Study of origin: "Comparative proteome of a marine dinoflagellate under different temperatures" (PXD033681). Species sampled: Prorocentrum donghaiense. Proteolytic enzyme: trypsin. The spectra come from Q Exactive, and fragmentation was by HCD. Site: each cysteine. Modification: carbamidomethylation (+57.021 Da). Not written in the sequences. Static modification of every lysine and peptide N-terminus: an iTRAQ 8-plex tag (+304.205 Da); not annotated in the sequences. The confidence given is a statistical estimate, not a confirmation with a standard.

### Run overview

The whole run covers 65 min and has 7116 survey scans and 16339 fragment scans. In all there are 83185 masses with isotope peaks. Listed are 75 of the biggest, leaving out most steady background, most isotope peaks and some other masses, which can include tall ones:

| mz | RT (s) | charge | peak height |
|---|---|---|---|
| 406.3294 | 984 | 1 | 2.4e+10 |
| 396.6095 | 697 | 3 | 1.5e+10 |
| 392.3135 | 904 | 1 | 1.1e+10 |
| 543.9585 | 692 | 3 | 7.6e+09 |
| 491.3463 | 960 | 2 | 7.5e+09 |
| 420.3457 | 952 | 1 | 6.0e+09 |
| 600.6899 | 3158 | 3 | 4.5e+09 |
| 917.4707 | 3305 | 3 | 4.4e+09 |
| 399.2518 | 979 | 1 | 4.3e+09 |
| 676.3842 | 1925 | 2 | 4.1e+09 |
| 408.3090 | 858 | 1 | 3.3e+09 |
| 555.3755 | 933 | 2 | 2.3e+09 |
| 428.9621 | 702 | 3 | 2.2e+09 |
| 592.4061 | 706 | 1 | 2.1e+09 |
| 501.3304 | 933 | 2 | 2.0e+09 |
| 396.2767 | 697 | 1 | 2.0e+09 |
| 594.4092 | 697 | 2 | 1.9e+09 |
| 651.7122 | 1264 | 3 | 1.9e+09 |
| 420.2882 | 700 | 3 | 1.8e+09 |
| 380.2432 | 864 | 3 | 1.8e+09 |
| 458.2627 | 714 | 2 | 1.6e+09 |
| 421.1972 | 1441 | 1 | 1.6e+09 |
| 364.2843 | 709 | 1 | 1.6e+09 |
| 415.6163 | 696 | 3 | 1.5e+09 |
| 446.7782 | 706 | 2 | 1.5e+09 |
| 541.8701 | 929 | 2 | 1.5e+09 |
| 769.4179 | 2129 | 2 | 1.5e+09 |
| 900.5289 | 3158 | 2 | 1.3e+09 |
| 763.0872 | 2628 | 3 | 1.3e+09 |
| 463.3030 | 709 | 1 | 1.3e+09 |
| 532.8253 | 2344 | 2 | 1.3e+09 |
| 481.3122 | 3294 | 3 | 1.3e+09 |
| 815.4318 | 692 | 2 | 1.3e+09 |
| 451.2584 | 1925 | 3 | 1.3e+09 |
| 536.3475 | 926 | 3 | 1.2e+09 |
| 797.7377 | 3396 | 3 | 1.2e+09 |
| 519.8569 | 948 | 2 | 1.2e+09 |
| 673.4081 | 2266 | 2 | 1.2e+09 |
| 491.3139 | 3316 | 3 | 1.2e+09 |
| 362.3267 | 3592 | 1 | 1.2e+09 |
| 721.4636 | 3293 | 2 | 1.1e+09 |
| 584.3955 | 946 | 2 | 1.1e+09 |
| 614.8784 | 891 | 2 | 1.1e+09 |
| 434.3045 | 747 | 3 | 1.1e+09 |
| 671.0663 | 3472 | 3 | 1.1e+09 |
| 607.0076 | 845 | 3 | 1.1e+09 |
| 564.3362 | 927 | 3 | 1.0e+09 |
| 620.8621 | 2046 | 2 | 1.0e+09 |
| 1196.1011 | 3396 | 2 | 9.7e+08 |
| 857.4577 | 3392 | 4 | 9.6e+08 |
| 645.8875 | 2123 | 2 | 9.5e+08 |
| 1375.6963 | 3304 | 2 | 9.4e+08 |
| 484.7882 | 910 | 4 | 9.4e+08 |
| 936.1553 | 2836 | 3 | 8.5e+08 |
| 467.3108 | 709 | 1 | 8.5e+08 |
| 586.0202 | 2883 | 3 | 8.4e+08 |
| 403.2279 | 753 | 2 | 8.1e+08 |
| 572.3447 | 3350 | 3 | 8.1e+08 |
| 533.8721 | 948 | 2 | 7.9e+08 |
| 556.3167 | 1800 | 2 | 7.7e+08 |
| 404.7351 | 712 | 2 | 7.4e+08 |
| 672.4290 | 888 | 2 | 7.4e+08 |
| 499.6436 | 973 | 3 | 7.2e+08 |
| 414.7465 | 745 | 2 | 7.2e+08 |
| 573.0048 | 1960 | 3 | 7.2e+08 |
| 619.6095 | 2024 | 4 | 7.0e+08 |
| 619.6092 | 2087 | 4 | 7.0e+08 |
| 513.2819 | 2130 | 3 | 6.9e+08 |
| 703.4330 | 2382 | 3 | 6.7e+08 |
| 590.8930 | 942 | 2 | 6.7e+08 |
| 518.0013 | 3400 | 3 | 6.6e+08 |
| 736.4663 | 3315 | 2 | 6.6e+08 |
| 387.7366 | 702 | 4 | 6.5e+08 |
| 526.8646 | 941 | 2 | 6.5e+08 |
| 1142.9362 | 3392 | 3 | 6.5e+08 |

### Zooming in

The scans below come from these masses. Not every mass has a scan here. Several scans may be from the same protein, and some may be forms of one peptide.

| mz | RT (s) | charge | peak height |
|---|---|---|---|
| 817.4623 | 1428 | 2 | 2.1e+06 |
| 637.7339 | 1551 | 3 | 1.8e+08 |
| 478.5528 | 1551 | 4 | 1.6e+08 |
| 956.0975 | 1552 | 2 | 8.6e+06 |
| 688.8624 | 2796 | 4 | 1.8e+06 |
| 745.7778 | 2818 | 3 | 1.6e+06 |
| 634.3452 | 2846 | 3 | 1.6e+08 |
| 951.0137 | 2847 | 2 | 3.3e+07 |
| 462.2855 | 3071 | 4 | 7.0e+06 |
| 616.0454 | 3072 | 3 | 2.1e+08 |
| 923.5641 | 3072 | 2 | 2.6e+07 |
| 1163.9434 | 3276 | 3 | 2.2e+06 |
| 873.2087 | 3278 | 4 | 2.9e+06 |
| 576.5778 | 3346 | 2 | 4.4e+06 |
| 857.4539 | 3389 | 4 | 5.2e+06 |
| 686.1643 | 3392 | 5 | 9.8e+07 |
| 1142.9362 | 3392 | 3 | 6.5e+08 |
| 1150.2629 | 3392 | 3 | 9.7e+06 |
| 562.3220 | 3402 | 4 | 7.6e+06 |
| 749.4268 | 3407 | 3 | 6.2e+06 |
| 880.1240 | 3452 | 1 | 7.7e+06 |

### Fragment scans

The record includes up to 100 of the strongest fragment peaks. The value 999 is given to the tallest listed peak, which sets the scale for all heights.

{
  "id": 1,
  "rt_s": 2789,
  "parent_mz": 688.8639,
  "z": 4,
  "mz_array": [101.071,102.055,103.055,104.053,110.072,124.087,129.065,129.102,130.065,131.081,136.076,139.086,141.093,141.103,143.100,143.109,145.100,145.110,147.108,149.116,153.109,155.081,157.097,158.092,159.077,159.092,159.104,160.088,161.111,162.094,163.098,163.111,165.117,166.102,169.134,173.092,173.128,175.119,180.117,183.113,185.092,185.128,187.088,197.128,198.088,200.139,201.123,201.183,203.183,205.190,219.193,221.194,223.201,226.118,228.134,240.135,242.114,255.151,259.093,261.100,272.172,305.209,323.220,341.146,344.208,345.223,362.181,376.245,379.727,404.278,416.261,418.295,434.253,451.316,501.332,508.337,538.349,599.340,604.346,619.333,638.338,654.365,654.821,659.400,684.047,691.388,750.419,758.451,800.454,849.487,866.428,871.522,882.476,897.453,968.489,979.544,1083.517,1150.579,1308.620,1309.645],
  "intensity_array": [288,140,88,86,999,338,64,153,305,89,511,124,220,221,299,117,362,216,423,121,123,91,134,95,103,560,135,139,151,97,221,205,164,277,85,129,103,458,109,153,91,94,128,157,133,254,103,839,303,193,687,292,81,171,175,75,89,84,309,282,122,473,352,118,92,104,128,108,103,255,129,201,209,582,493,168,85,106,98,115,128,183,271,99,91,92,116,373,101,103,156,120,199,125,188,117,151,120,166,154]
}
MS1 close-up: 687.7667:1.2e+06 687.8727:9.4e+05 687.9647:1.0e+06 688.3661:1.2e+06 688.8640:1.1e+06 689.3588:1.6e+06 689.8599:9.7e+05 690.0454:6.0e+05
Marked peaks:
- 110.072: imm. H
- 159.092: imm. W
- 501.332: b2
- 175.119: y1
- 758.451: b4
- 101.071: imm. Q
- 654.821: y12^2
- 968.489: y9
- 654.365: y6
- 1308.620: y12
- 1083.517: y10
- 416.261: y4
- 897.453: y8
- 871.522: b5
- 341.146: PQD internal
- 345.223: y3
- 158.092: y1-NH3
ID: PVWAIGTGVTASPQDAQDTHAGIR
Certainty: 0.90
Protein: Triosephosphate isomerase (PCOR1329_LOCUS47733, A0ABN9UF40, Prorocentrum cordatum)

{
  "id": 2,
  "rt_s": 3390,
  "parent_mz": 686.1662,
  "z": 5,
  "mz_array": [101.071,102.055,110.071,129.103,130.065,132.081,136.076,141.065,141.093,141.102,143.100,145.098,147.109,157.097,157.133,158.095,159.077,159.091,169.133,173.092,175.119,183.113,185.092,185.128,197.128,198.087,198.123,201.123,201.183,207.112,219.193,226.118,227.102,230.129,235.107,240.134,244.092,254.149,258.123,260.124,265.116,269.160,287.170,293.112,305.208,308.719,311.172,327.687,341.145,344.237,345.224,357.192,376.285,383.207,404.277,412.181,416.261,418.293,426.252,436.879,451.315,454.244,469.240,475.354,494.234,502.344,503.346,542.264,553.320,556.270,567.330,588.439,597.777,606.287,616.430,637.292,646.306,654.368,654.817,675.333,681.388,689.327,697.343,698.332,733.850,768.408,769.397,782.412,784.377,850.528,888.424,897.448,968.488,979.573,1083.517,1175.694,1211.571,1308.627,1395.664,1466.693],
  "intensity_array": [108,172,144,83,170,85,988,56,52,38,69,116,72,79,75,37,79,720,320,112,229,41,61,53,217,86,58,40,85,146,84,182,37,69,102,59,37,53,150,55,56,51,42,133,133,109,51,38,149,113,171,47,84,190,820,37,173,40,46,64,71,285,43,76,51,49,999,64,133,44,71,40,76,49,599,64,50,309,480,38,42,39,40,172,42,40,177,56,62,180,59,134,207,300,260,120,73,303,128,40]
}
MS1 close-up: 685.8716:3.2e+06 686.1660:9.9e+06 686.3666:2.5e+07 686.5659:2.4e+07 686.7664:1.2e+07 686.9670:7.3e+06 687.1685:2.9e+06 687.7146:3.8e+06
Relative to scan 1, this peptide measures about 674.37 Da heavier. The peaks in common include scan 1's y3, y4, y6, y8, y9, y10, y12 and y12^2. Moved by the same mass: that scan's b2 to 1175.694 (b8 here).
Marked peaks:
- 503.346: b2
- 136.076: imm. Y
- 404.277: b1
- 159.091: imm. W
- 616.430: b3
- 654.817: y12^2
- 169.133: PV-CO internal
- 654.368: y6
- 1308.627: y12
- 979.573: b6
- 454.244: PVWA internal
- 1083.517: y10
- 175.119: y1
- 197.128: PV internal
- 968.488: y9
- 383.207: PVW internal
- 226.118: PQ internal
- 850.528: b5
- 769.397: y7
- 416.261: y4
- 102.055: imm. E
- 698.332: y13^2
- 345.224: y3
- 258.123: WA internal
- 341.145: PQD internal
- 207.112: AY-CO internal
- 110.071: imm. H
- 897.448: y8
- 293.112: YE internal
- 553.320: y5
- 1395.664: y13
- 1175.694: b8
- 145.098: TA-CO internal
- 173.092: TA internal
- 101.071: imm. Q
- 235.107: AY internal
- 376.285: a1
- 129.103: GV-CO internal
- 157.097: GV internal
- 159.077: GT internal
- 475.354: a2
- 597.777: y11-NH3^2
- 157.133: IA-CO internal
- 1211.571: y11
- 567.330: PVWAI internal
- 230.129: WA-CO internal
- 436.879: y12^3
- 542.264: y10^2
- 784.377: y15^2
- 185.092: SP internal
- 198.123: PQ-CO internal
- 265.116: YE-CO internal
- 141.065: GT-H2O internal
- 260.124: TAS internal
- 185.128: IA internal
- 646.306: y12-NH3^2
- 606.287: y11^2
- 357.192: VWA internal
- 556.270: y16^3
- 733.850: y14^2
- 183.113: VT-H2O internal
- 588.439: a3
- 201.123: VT internal
- 1466.693: y14
- 689.327: y13-H2O^2
- 327.687: y6^2
- 158.095: y1-NH3
- 244.092: QD internal
- 412.181: PQDA internal
- 227.102: EP internal
ID: VVIAYEPVWAIGTGVTASPQDAQDTHAGIR
Certainty: 0.99
Protein: Triosephosphate isomerase (PCOR1329_LOCUS47733, A0ABN9UF40, Prorocentrum cordatum)

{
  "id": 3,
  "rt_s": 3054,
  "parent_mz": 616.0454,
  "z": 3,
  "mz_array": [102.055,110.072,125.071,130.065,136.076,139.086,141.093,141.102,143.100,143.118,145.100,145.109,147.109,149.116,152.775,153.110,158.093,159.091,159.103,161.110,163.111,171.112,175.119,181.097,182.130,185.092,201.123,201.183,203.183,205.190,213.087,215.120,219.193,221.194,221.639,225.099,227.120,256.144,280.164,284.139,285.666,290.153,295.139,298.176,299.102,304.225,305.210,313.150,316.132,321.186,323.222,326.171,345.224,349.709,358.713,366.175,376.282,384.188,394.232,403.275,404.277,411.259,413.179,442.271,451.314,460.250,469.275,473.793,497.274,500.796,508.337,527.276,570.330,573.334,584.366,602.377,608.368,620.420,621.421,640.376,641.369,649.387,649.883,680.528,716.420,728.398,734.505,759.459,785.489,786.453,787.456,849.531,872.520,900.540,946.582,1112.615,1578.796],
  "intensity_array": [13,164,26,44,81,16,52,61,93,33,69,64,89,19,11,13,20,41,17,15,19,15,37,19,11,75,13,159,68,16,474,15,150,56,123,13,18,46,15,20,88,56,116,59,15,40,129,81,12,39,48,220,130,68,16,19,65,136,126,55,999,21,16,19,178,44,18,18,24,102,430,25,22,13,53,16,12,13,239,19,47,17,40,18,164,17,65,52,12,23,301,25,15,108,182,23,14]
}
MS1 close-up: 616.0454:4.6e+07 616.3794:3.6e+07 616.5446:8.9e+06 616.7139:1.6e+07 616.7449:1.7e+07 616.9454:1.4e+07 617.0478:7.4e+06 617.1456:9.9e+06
Marked peaks:
- 404.277: b1
- 508.337: y2
- 787.456: b5
- 621.421: y3
- 326.171: LPD internal
- 946.582: y6
- 451.314: y1
- 716.420: b4
- 384.188: PTNA internal
- 305.210: whole tag
- 295.139: PTN-H2O internal
- 900.540: b6
- 313.150: PTN internal
- 376.282: a1
- 734.505: y4
- 584.366: b3-H2O
- 759.459: a5
- 849.531: y5
- 1112.615: b8
- 473.793: y6^2
- 602.377: b3
ID: VPTNALPDLIGK
Certainty: 0.99
Protein: K Homology domain-containing protein (PCOR1329_LOCUS85329, A0ABN9YFX6, Prorocentrum cordatum)

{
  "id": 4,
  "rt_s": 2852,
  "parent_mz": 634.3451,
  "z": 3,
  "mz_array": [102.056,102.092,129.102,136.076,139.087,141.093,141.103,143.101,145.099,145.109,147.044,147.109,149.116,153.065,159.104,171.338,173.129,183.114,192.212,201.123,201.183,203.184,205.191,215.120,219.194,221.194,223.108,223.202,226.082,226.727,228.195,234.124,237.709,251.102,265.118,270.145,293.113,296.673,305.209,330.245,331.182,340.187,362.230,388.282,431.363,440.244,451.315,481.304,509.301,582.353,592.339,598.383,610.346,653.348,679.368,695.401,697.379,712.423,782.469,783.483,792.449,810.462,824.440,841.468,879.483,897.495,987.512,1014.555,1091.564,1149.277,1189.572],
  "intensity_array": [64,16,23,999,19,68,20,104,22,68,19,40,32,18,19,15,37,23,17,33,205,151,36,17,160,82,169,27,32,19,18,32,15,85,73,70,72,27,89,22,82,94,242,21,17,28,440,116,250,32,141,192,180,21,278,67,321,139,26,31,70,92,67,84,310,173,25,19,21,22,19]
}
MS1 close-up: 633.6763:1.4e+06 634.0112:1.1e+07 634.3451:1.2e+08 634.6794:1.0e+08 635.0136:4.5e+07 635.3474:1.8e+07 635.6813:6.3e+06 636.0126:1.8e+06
Marked peaks:
- 136.076: imm. Y
- 451.315: y1
- 697.379: b4
- 879.483: b6-H2O
- 679.368: b4-H2O
- 509.301: b2
- 362.230: b1
- 598.383: y2
- 610.346: b3
- 897.495: b6
- 223.108: SY-CO internal
- 592.339: b3-H2O
- 712.423: y3
- 481.304: a2
- 810.462: b5
- 305.209: whole tag
- 251.102: SY internal
- 841.468: y4
- 265.118: YE-CO internal
- 293.113: YE internal
- 792.449: b5-H2O
- 824.440: y4-NH3
- 695.401: y3-NH3
- 102.056: imm. E
- 173.129: SL-CO internal
- 201.123: SL internal
- 582.353: a3
- 782.469: a5
- 987.512: y5-NH3
- 183.114: SL-H2O internal
- 1091.564: y6
ID: GFTSLSYENFK
Certainty: 0.99
Protein: K Homology domain-containing protein (PCOR1329_LOCUS85329, A0ABN9YFX6, Prorocentrum cordatum)

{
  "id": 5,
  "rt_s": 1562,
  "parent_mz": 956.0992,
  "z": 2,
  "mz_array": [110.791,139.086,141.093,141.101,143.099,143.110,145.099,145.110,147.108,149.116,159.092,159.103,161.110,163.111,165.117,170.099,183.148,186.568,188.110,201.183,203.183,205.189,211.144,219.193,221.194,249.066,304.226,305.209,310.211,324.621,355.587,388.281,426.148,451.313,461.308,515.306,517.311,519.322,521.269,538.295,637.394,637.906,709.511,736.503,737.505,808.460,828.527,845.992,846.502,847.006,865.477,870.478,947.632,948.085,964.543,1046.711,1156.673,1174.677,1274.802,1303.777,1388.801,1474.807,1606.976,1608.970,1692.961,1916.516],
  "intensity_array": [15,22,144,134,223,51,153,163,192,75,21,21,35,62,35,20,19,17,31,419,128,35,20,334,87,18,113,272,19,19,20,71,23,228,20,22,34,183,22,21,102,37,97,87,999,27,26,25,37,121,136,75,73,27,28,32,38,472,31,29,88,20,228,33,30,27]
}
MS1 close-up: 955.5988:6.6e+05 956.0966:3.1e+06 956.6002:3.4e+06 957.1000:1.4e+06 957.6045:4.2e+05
Marked peaks:
- 737.505: b1
- 1174.677: y8
- 305.209: whole tag
- 451.313: y1
- 865.477: y5
- 637.394: y2
- 709.511: a1
- 947.632: b3
- 637.906: b7^2
- 1046.711: b4
- 1274.802: b7
- 964.543: y6
- 808.460: y4
- 538.295: PIVGGN internal
- 159.092: imm. W
- 310.211: PIV internal
ID: KPIVGGNWK
Certainty: 0.99
Protein: Triosephosphate isomerase (PCOR1329_LOCUS47733, A0ABN9UF40, Prorocentrum cordatum)

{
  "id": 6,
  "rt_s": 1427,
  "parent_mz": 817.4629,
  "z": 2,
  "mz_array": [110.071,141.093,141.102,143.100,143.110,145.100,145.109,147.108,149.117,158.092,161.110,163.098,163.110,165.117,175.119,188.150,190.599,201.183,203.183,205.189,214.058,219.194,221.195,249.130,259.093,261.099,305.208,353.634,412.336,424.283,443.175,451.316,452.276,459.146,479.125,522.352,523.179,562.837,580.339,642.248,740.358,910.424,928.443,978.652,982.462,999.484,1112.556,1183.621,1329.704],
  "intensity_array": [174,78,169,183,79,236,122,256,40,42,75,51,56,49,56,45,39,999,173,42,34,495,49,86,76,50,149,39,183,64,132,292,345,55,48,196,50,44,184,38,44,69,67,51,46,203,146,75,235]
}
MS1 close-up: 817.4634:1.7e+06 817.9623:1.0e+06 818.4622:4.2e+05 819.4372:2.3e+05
Marked peaks:
- 452.276: b1
- 451.316: y1
- 999.484: b6
- 522.352: y2
- 580.339: b2
- 305.208: whole tag
- 1112.556: b7
- 1183.621: b8
- 910.424: b5-H2O
- 928.443: b5
- 424.283: a1
- 982.462: b6-NH3
- 740.358: b3
ID: FQCSTAIAK
Certainty: 0.99
Protein: C2H2-type domain-containing protein (PCOR1329_LOCUS37064, A0ABN9TA08, Prorocentrum cordatum)

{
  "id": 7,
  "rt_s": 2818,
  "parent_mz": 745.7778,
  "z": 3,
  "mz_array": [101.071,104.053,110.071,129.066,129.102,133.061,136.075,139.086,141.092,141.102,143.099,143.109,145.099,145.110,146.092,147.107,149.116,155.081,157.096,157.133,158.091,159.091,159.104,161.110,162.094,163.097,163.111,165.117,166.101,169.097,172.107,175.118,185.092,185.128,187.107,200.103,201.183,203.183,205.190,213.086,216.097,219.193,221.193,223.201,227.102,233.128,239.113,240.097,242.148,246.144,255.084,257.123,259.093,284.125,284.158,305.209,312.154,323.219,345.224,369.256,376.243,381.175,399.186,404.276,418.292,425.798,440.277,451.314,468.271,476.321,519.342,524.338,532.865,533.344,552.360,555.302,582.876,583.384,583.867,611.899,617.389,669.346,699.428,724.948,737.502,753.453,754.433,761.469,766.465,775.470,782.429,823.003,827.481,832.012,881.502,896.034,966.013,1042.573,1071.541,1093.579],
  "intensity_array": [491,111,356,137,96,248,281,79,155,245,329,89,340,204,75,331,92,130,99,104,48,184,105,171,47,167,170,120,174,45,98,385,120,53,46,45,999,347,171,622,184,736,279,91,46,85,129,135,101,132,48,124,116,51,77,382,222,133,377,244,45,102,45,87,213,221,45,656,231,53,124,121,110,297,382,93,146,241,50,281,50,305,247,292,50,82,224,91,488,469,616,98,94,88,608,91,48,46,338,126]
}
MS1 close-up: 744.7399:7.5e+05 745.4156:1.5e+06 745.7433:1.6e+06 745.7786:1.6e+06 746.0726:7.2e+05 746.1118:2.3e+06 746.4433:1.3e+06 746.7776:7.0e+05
Marked peaks:
- 101.071: imm. Q
- 766.465: b9-H2O^2
- 775.470: b9^2
- 305.209: whole tag
- 669.346: y6-NH3
- 724.948: b8^2
- 611.899: b6^2
- 133.061: y1
- 369.256: b1^2
- 583.384: b5^2
- 425.798: b2^2
- 246.144: y2
- 532.865: b4^2
- 823.003: b10-H2O^2
- 896.034: b11^2
- 832.012: b10^2
- 476.321: b3^2
- 737.502: b1
ID: KLTLTGPETIQQAIN
Certainty: 0.99
Protein: Proteasome subunit alpha type (PCOR1329_LOCUS82434, A0ABN9Y4F4, Prorocentrum cordatum)

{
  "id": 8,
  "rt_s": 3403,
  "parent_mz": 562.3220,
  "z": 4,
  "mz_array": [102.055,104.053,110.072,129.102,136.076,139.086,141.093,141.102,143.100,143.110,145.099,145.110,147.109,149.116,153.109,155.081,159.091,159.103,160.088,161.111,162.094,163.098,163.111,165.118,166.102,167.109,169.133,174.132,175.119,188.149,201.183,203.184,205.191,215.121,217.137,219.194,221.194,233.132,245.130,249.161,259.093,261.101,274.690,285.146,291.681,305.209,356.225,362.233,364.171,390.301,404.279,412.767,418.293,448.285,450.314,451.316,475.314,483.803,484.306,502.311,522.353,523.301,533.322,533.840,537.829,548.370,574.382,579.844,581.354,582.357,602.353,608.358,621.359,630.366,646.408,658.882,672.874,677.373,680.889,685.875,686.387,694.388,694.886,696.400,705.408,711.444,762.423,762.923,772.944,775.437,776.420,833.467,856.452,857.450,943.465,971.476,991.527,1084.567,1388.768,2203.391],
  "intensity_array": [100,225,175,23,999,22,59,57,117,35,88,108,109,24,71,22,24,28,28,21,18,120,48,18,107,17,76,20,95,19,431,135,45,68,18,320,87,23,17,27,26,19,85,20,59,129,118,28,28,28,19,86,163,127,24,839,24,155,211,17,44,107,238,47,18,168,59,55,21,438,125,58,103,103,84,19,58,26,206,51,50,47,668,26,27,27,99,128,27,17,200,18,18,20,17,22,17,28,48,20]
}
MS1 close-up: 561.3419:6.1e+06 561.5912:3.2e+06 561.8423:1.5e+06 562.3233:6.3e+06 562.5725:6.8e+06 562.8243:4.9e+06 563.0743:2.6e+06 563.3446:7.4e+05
Marked peaks:
- 136.076: imm. Y
- 451.316: y1
- 694.886: b10^2
- 582.357: y2
- 533.322: b2
- 104.053: imm. M
- 776.420: b11^2
- 418.293: b1
- 523.301: b7^2
- 621.359: b9-H2O^2
- 630.366: b9^2
- 102.055: imm. E
- 646.408: b3
- 291.681: y2^2
- 579.844: b8^2
- 685.875: b10-H2O^2
- 1388.768: b10
- 390.301: a1
- 217.137: LM-CO internal
- 245.130: LM internal
ID: LDLAGRDLTEYLMK
Certainty: 0.99
Protein: Actin (Act1, A9XSU5, Prorocentrum micans)

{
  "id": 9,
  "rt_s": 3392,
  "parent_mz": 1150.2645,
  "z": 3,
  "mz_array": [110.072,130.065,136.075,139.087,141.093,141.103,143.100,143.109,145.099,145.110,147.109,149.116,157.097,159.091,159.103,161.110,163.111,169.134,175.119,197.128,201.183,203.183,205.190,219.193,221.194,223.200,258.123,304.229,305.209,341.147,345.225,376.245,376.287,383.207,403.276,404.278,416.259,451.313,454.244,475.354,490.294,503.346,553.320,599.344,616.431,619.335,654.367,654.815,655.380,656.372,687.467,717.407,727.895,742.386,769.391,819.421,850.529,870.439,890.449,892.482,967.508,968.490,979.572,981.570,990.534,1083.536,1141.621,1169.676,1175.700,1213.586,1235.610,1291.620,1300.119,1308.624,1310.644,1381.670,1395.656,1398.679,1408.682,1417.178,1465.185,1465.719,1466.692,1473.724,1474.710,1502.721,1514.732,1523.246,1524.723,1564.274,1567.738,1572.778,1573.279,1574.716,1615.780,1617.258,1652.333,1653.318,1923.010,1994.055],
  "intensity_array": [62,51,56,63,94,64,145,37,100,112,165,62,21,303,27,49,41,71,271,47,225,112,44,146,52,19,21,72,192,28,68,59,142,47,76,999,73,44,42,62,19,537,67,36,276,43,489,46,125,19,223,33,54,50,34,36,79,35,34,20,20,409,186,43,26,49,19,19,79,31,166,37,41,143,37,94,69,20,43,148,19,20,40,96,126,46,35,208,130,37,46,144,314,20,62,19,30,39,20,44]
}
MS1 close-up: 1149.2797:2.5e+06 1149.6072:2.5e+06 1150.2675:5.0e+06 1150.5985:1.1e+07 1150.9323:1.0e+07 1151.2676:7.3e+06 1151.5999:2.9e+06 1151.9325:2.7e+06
Marked peaks: nothing assigned
ID: no reliable match

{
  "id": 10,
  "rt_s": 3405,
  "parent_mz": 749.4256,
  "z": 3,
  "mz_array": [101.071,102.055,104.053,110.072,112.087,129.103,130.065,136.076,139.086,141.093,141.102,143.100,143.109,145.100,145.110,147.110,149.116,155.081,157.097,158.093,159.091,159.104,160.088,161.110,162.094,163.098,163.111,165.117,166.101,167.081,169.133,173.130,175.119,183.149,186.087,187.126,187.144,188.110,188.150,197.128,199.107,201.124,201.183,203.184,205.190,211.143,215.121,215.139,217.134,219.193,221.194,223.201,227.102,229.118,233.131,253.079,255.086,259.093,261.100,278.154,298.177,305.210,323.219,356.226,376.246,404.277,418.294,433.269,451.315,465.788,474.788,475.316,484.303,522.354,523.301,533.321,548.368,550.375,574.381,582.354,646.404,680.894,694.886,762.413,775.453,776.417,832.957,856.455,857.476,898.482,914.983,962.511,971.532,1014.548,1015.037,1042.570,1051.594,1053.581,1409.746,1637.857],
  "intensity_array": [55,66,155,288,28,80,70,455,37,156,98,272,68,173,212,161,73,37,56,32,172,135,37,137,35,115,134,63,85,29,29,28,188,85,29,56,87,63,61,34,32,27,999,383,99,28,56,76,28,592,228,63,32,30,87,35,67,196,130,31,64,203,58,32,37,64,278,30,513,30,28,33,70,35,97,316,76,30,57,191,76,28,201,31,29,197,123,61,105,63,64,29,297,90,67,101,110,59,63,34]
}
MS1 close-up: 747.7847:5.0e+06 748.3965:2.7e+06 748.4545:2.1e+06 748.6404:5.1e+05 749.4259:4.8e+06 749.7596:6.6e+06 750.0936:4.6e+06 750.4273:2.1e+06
Same neutral mass as scan 8, in a different charge state and at about the same time. Shared peaks include scan 8's b1, b2, b3, b7^2, b10^2, b11^2, y1 and y2.
Marked peaks:
- 451.315: y1
- 136.076: imm. Y
- 533.321: b2
- 418.294: b1
- 305.210: whole tag
- 694.886: b10^2
- 776.417: b11^2
- 582.354: y2
- 104.053: imm. M
- 832.957: b12^2
- 857.476: y12^2
- 523.301: b7^2
- 646.404: b3
- 102.055: imm. E
- 914.983: y13^2
- 898.482: b13^2
- 465.788: b6^2
- 112.087: imm. R-NH3
ID: LDLAGRDLTEYLMK
Certainty: 0.99
Protein: Actin (Act1, A9XSU5, Prorocentrum micans)

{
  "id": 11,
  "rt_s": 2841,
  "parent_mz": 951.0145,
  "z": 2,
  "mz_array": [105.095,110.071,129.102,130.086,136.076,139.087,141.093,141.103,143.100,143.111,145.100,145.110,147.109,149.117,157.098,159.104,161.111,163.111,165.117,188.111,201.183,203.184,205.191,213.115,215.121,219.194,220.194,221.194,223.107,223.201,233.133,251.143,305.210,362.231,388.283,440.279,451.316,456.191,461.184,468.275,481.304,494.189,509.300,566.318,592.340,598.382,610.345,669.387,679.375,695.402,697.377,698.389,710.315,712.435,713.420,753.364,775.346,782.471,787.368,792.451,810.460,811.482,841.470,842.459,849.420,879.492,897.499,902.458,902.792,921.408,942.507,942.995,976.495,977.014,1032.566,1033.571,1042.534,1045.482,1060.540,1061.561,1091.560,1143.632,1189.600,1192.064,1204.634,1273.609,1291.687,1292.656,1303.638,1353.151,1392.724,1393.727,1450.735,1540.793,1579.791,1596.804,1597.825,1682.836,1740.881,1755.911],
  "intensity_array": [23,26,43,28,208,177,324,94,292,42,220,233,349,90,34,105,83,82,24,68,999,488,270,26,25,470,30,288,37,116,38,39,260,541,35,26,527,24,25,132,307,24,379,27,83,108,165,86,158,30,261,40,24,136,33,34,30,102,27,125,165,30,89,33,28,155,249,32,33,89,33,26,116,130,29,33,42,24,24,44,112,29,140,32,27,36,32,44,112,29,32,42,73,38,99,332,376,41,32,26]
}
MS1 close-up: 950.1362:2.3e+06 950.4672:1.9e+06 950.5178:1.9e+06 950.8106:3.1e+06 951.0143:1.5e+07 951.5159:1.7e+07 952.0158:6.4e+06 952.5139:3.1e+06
Same neutral mass as scan 4, in a different charge state and at about the same time. Recurring here: that scan's b4, b5, b6, y1, y2, y3, y4 and y6.
Marked peaks:
- 362.231: b1
- 451.316: y1
- 509.300: b2
- 481.304: a2
- 697.377: b4
- 305.210: whole tag
- 897.499: b6
- 136.076: imm. Y
- 810.460: b5
- 610.345: b3
- 679.375: b4-H2O
- 879.492: b6-H2O
- 1189.600: b8
- 712.435: y3
- 792.451: b5-H2O
- 1091.560: y6
- 1303.638: b9
- 598.382: y2
- 782.471: a5
- 841.470: y4
- 669.387: a4
- 592.340: b3-H2O
- 1042.534: b7-H2O
- 1393.727: y9 isotope
- 1033.571: a7 isotope
- 942.507: p-NH3^2
- 1291.687: y8
- 1392.724: y9
- 695.402: y3-NH3
- 1032.566: a7
- 1204.634: y7
- 1060.540: b7
- 494.189: SYEN internal
ID: GFTSLSYENFK
Certainty: 0.99
Protein: K Homology domain-containing protein (PCOR1329_LOCUS85329, A0ABN9YFX6, Prorocentrum cordatum)

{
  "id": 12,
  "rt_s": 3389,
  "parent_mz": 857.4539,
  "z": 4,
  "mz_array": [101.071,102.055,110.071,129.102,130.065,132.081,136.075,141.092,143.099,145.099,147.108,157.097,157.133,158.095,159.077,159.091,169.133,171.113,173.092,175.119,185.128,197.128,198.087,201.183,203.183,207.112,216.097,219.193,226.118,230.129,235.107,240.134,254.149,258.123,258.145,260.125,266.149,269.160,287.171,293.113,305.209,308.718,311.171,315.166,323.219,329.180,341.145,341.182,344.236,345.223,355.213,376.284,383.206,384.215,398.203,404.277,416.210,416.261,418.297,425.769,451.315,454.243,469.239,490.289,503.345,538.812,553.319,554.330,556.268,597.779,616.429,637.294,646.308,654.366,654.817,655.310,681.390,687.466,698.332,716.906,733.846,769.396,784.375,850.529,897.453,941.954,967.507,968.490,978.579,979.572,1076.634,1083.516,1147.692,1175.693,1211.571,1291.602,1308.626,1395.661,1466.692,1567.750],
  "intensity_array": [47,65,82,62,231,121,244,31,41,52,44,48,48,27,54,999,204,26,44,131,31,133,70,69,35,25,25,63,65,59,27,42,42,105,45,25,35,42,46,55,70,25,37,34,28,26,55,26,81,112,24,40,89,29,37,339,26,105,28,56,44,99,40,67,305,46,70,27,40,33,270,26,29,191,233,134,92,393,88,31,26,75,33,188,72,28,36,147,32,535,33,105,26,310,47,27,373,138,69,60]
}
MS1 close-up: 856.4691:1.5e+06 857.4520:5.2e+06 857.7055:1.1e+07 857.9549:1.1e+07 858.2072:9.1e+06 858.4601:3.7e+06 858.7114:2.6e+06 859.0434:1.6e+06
The same neutral mass as scan 2, at another charge and at about the same time. Shared peaks include that scan's y12, y12^2, y13, y13^2, y14, y14^2, y15^2 and y16^3.
Marked peaks:
- 159.091: imm. W
- 979.572: b6
- 687.466: b4
- 1308.626: y12
- 404.277: b1
- 1175.693: b8
- 503.345: b2
- 616.429: b3
- 136.075: imm. Y
- 654.817: y12^2
- 169.133: PV-CO internal
- 654.366: y6
- 850.529: b5
- 968.490: y9
- 1395.661: y13
- 197.128: PV internal
- 175.119: y1
- 345.223: y3
- 1083.516: y10
- 258.123: WA internal
- 416.261: y4
- 454.243: PVWA internal
- 383.206: PVW internal
- 698.332: y13^2
- 110.071: imm. H
- 769.396: y7
- 897.453: y8
- 198.087: GTG-H2O internal
- 553.319: y5
- 1466.692: y14
- 226.118: PQ internal
- 102.055: imm. E
- 129.102: GV-CO internal
- 1567.750: y15
- 230.129: WA-CO internal
- 293.113: YE internal
- 341.145: PQD internal
- 159.077: GT internal
- 157.097: GV internal
- 157.133: IA-CO internal
- 101.071: imm. Q
- 1211.571: y11
- 258.145: TGV internal
- 173.092: TA internal
- 240.134: TGV-H2O internal
- 556.268: y16^3
- 376.284: a1
- 315.166: GTGV internal
- 784.375: y15^2
- 597.779: y11-NH3^2
- 1076.634: b7
- 185.128: IA internal
- 646.308: y12-NH3^2
- 158.095: y1-NH3
- 1291.602: y12-NH3
- 235.107: AY internal
- 171.113: IG internal
- 1147.692: a8
- 329.180: IGTG internal
- 733.846: y14^2
- 207.112: AY-CO internal
- 260.125: TAS internal
- 216.097: GTG internal
ID: VVIAYEPVWAIGTGVTASPQDAQDTHAGIR
Certainty: 0.99
Protein: Triosephosphate isomerase (PCOR1329_LOCUS47733, A0ABN9UF40, Prorocentrum cordatum)

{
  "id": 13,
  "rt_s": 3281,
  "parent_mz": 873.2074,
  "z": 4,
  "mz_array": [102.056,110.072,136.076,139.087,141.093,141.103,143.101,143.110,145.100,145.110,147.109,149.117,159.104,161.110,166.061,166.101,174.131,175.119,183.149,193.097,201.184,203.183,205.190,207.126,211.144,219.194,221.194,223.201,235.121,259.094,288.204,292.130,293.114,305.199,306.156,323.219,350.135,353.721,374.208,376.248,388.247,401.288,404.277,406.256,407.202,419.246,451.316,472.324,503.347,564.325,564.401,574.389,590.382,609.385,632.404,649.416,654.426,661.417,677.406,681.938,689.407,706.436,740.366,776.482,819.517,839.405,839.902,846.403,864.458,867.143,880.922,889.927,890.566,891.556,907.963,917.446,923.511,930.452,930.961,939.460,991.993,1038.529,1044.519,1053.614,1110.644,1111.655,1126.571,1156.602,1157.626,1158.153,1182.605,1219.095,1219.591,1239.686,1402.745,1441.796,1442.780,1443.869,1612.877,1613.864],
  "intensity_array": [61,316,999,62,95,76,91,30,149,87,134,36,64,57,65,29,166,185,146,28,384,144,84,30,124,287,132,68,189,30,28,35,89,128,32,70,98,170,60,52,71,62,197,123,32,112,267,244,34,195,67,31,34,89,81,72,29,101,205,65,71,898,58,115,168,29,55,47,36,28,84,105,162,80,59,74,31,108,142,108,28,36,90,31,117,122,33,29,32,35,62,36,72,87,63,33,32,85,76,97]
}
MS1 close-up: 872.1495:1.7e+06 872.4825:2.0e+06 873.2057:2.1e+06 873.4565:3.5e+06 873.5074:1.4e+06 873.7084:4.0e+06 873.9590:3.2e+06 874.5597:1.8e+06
Marked peaks:
- 136.076: imm. Y
- 706.436: y6
- 110.072: imm. H
- 472.324: y4
- 677.406: b4
- 564.325: b3
- 235.121: PH internal
- 175.119: y1
- 353.721: y6^2
- 819.517: y7
- 890.566: y8
- 183.149: PI-CO internal
- 930.961: b16-H2O^2 isotope
- 305.199: y5^2
- 211.144: PI internal
- 406.256: b1
- 1111.655: y10 isotope
- 1110.644: y10
- 776.482: b5
- 930.452: b16-H2O^2
- 939.460: b16^2
- 889.927: b15^2
- 350.135: YEG internal
- 1044.519: b18^2
- 609.385: y5
- 293.114: YE internal
- 1239.686: y11
- 880.922: b15-H2O^2
- 1612.877: y14
- 1219.591: b21^2 isotope
- 649.416: a4
- 689.407: y6-NH3
- 1402.745: y12
- 1182.605: b9
- 401.288: y3
- 102.056: imm. E
- 374.208: PIY internal
- 839.902: b14^2 isotope
- 1038.529: b7
- 1219.095: b21^2
- 292.130: GYA internal
- 306.156: PHA internal
- 923.511: b6
- 1053.614: y9
- 839.405: b14^2
- 288.204: y2
ID: TTGIVM(ox)DSGDGVSHTVPIYEGYALPHAILR
Certainty: 0.99
Protein: Actin (Act1, A9XSU5, Prorocentrum micans)

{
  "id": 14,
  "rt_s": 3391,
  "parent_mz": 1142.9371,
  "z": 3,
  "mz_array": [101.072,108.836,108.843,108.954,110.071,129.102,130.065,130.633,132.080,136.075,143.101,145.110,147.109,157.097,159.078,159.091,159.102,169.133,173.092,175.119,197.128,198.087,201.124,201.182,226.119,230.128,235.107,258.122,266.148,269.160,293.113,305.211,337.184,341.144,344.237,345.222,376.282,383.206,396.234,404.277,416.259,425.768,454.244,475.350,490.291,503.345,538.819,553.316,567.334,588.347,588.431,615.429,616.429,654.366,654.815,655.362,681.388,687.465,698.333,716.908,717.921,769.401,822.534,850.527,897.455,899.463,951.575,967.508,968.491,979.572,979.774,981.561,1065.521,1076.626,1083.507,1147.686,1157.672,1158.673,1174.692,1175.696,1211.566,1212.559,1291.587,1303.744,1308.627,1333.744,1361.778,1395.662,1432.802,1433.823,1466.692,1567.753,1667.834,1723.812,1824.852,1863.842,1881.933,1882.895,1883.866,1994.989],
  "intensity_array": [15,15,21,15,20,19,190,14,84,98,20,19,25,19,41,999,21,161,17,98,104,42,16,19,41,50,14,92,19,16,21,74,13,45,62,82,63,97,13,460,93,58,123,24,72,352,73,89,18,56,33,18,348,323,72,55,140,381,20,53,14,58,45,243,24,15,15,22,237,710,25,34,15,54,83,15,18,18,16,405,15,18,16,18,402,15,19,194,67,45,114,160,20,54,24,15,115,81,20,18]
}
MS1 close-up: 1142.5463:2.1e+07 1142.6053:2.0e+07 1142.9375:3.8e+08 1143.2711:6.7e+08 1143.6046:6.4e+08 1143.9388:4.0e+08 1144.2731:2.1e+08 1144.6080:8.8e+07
Same neutral mass as scan 12, in a different charge state and at about the same time. The peaks in common include scan 12's y10, y11, y12, y12^2, y13, y13^2, y14 and y15.
Marked peaks:
- 159.091: imm. W
- 979.572: b6
- 404.277: b1
- 1175.696: b8
- 1308.627: y12
- 687.465: b4
- 503.345: b2
- 616.429: b3
- 654.366: y6
- 850.527: b5
- 968.491: y9
- 1395.662: y13
- 169.133: PV-CO internal
- 1567.753: y15
- 454.244: PVWA internal
- 1881.933: y19
- 1466.692: y14
- 197.128: PV internal
- 175.119: y1
- 136.075: imm. Y
- 383.206: PVW internal
- 416.259: y4
- 258.122: WA internal
- 553.316: y5
- 1083.507: y10
- 345.222: y3
- 305.211: whole tag
- 654.815: y12^2
- 1432.802: b10
- 376.282: a1
- 769.401: y7
- 1076.626: b7
- 1723.812: y17
- 230.128: WA-CO internal
- 341.144: PQD internal
- 822.534: a5
- 226.119: PQ internal
- 588.431: a3
- 475.350: a2
- 897.455: y8
- 1824.852: y18
- 293.113: YE internal
- 698.333: y13^2
- 110.071: imm. H
- 157.097: GV internal
- 129.102: GV-CO internal
- 1361.778: b9
- 1212.559: y11 isotope
- 1158.673: b8-H2O isotope
- 1157.672: b8-H2O
- 1994.989: y20
- 173.092: TA internal
- 201.124: VT internal
- 1291.587: y12-NH3
- 1211.566: y11
- 951.575: a6
- 101.072: imm. Q
- 1065.521: y10-H2O
- 235.107: AY internal
ID: VVIAYEPVWAIGTGVTASPQDAQDTHAGIR
Certainty: 0.99
Protein: Triosephosphate isomerase (PCOR1329_LOCUS47733, A0ABN9UF40, Prorocentrum cordatum)

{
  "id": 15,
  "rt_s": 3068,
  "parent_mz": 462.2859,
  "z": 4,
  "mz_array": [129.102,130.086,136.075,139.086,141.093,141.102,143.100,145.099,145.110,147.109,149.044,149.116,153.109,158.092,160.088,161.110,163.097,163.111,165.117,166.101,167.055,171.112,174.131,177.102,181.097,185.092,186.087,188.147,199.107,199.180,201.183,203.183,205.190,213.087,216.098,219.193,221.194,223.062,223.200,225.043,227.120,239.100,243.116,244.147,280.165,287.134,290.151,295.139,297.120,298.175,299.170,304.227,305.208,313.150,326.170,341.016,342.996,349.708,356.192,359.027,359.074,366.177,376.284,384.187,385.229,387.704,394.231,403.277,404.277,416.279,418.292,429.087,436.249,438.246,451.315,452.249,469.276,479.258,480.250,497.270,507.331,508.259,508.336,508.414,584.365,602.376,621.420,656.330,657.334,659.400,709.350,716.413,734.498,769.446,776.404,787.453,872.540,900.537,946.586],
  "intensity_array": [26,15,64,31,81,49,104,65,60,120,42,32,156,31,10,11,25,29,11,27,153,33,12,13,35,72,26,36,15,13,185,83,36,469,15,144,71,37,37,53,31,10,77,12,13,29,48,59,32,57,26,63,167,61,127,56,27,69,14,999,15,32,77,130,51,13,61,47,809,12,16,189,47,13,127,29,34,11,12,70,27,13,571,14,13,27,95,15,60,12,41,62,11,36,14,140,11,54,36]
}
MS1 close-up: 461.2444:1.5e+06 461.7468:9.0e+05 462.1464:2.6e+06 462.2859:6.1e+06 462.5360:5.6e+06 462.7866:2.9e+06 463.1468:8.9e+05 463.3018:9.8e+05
Same neutral mass as scan 3, in a different charge state and at about the same time. Recurring here: that scan's b4, b5, b6, y1, y2, y3, y4 and y6.
Marked peaks:
- 404.277: b1
- 508.336: y2
- 305.208: whole tag
- 787.453: b5
- 384.187: PTNA internal
- 326.170: LPD internal
- 451.315: y1
- 621.420: y3
- 376.284: a1
- 497.270: PTNAL internal
- 716.413: b4
- 313.150: PTN internal
- 295.139: PTN-H2O internal
- 900.537: b6
- 946.586: y6
- 769.446: b5-H2O
- 287.134: TNA internal
- 602.376: b3
- 299.170: NAL internal
- 584.365: b3-H2O
- 872.540: a6
- 734.498: y4
ID: VPTNALPDLIGK
Certainty: 0.99
Protein: K Homology domain-containing protein (PCOR1329_LOCUS85329, A0ABN9YFX6, Prorocentrum cordatum)

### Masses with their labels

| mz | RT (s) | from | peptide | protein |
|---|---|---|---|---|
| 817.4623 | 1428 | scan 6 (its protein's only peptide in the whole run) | FQCSTAIAK | C2H2-type domain-containing protein (A0ABN9TA08) (rests on one peptide) |
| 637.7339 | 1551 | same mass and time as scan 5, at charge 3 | KPIVGGNWK | Triosephosphate isomerase (A0ABN9UF40) |
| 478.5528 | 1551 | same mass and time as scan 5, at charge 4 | KPIVGGNWK | Triosephosphate isomerase (A0ABN9UF40) |
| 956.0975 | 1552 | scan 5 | KPIVGGNWK | Triosephosphate isomerase (A0ABN9UF40) |
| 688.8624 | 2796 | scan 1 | PVWAIGTGVTASPQDAQDTHAGIR | Triosephosphate isomerase (A0ABN9UF40) |
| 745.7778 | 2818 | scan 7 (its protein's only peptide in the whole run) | KLTLTGPETIQQAIN | Proteasome subunit alpha type (A0ABN9Y4F4) (rests on one peptide) |
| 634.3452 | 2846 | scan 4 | GFTSLSYENFK | K Homology domain-containing protein (A0ABN9YFX6) |
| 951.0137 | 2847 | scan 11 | GFTSLSYENFK | K Homology domain-containing protein (A0ABN9YFX6) |
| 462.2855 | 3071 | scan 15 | VPTNALPDLIGK | K Homology domain-containing protein (A0ABN9YFX6) |
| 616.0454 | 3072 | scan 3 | VPTNALPDLIGK | K Homology domain-containing protein (A0ABN9YFX6) |
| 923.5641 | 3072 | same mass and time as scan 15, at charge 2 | VPTNALPDLIGK | K Homology domain-containing protein (A0ABN9YFX6) |
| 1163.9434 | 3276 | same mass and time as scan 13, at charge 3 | TTGIVM(ox)DSGDGVSHTVPIYEGYALPHAILR | Act1 |
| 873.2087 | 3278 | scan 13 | TTGIVM(ox)DSGDGVSHTVPIYEGYALPHAILR | Act1 |
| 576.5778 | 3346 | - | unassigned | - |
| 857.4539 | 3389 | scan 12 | VVIAYEPVWAIGTGVTASPQDAQDTHAGIR | Triosephosphate isomerase (A0ABN9UF40) |
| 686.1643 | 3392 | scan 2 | VVIAYEPVWAIGTGVTASPQDAQDTHAGIR | Triosephosphate isomerase (A0ABN9UF40) |
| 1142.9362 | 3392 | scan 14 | VVIAYEPVWAIGTGVTASPQDAQDTHAGIR | Triosephosphate isomerase (A0ABN9UF40) |
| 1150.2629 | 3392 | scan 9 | unassigned | - |
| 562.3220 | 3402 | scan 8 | LDLAGRDLTEYLMK | Act1 |
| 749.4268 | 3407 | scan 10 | LDLAGRDLTEYLMK | Act1 |
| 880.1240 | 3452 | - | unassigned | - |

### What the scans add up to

- Scans 1, 2, 5, 12 and 14: 3 peptides of Triosephosphate isomerase (PCOR1329_LOCUS47733, A0ABN9UF40, Prorocentrum cordatum). These scans cover residues 4-12 and 164-193 of its 257 residues.
- Scans 3, 4, 11 and 15: 2 peptides of K Homology domain-containing protein (PCOR1329_LOCUS85329, A0ABN9YFX6, Prorocentrum cordatum). These scans cover residues 300-310 and 316-327 of its 498 residues.
- Scans 8, 10 and 13: 2 peptides of Actin (Act1, A9XSU5, Prorocentrum micans). These scans cover residues 123-166 of its 342 residues.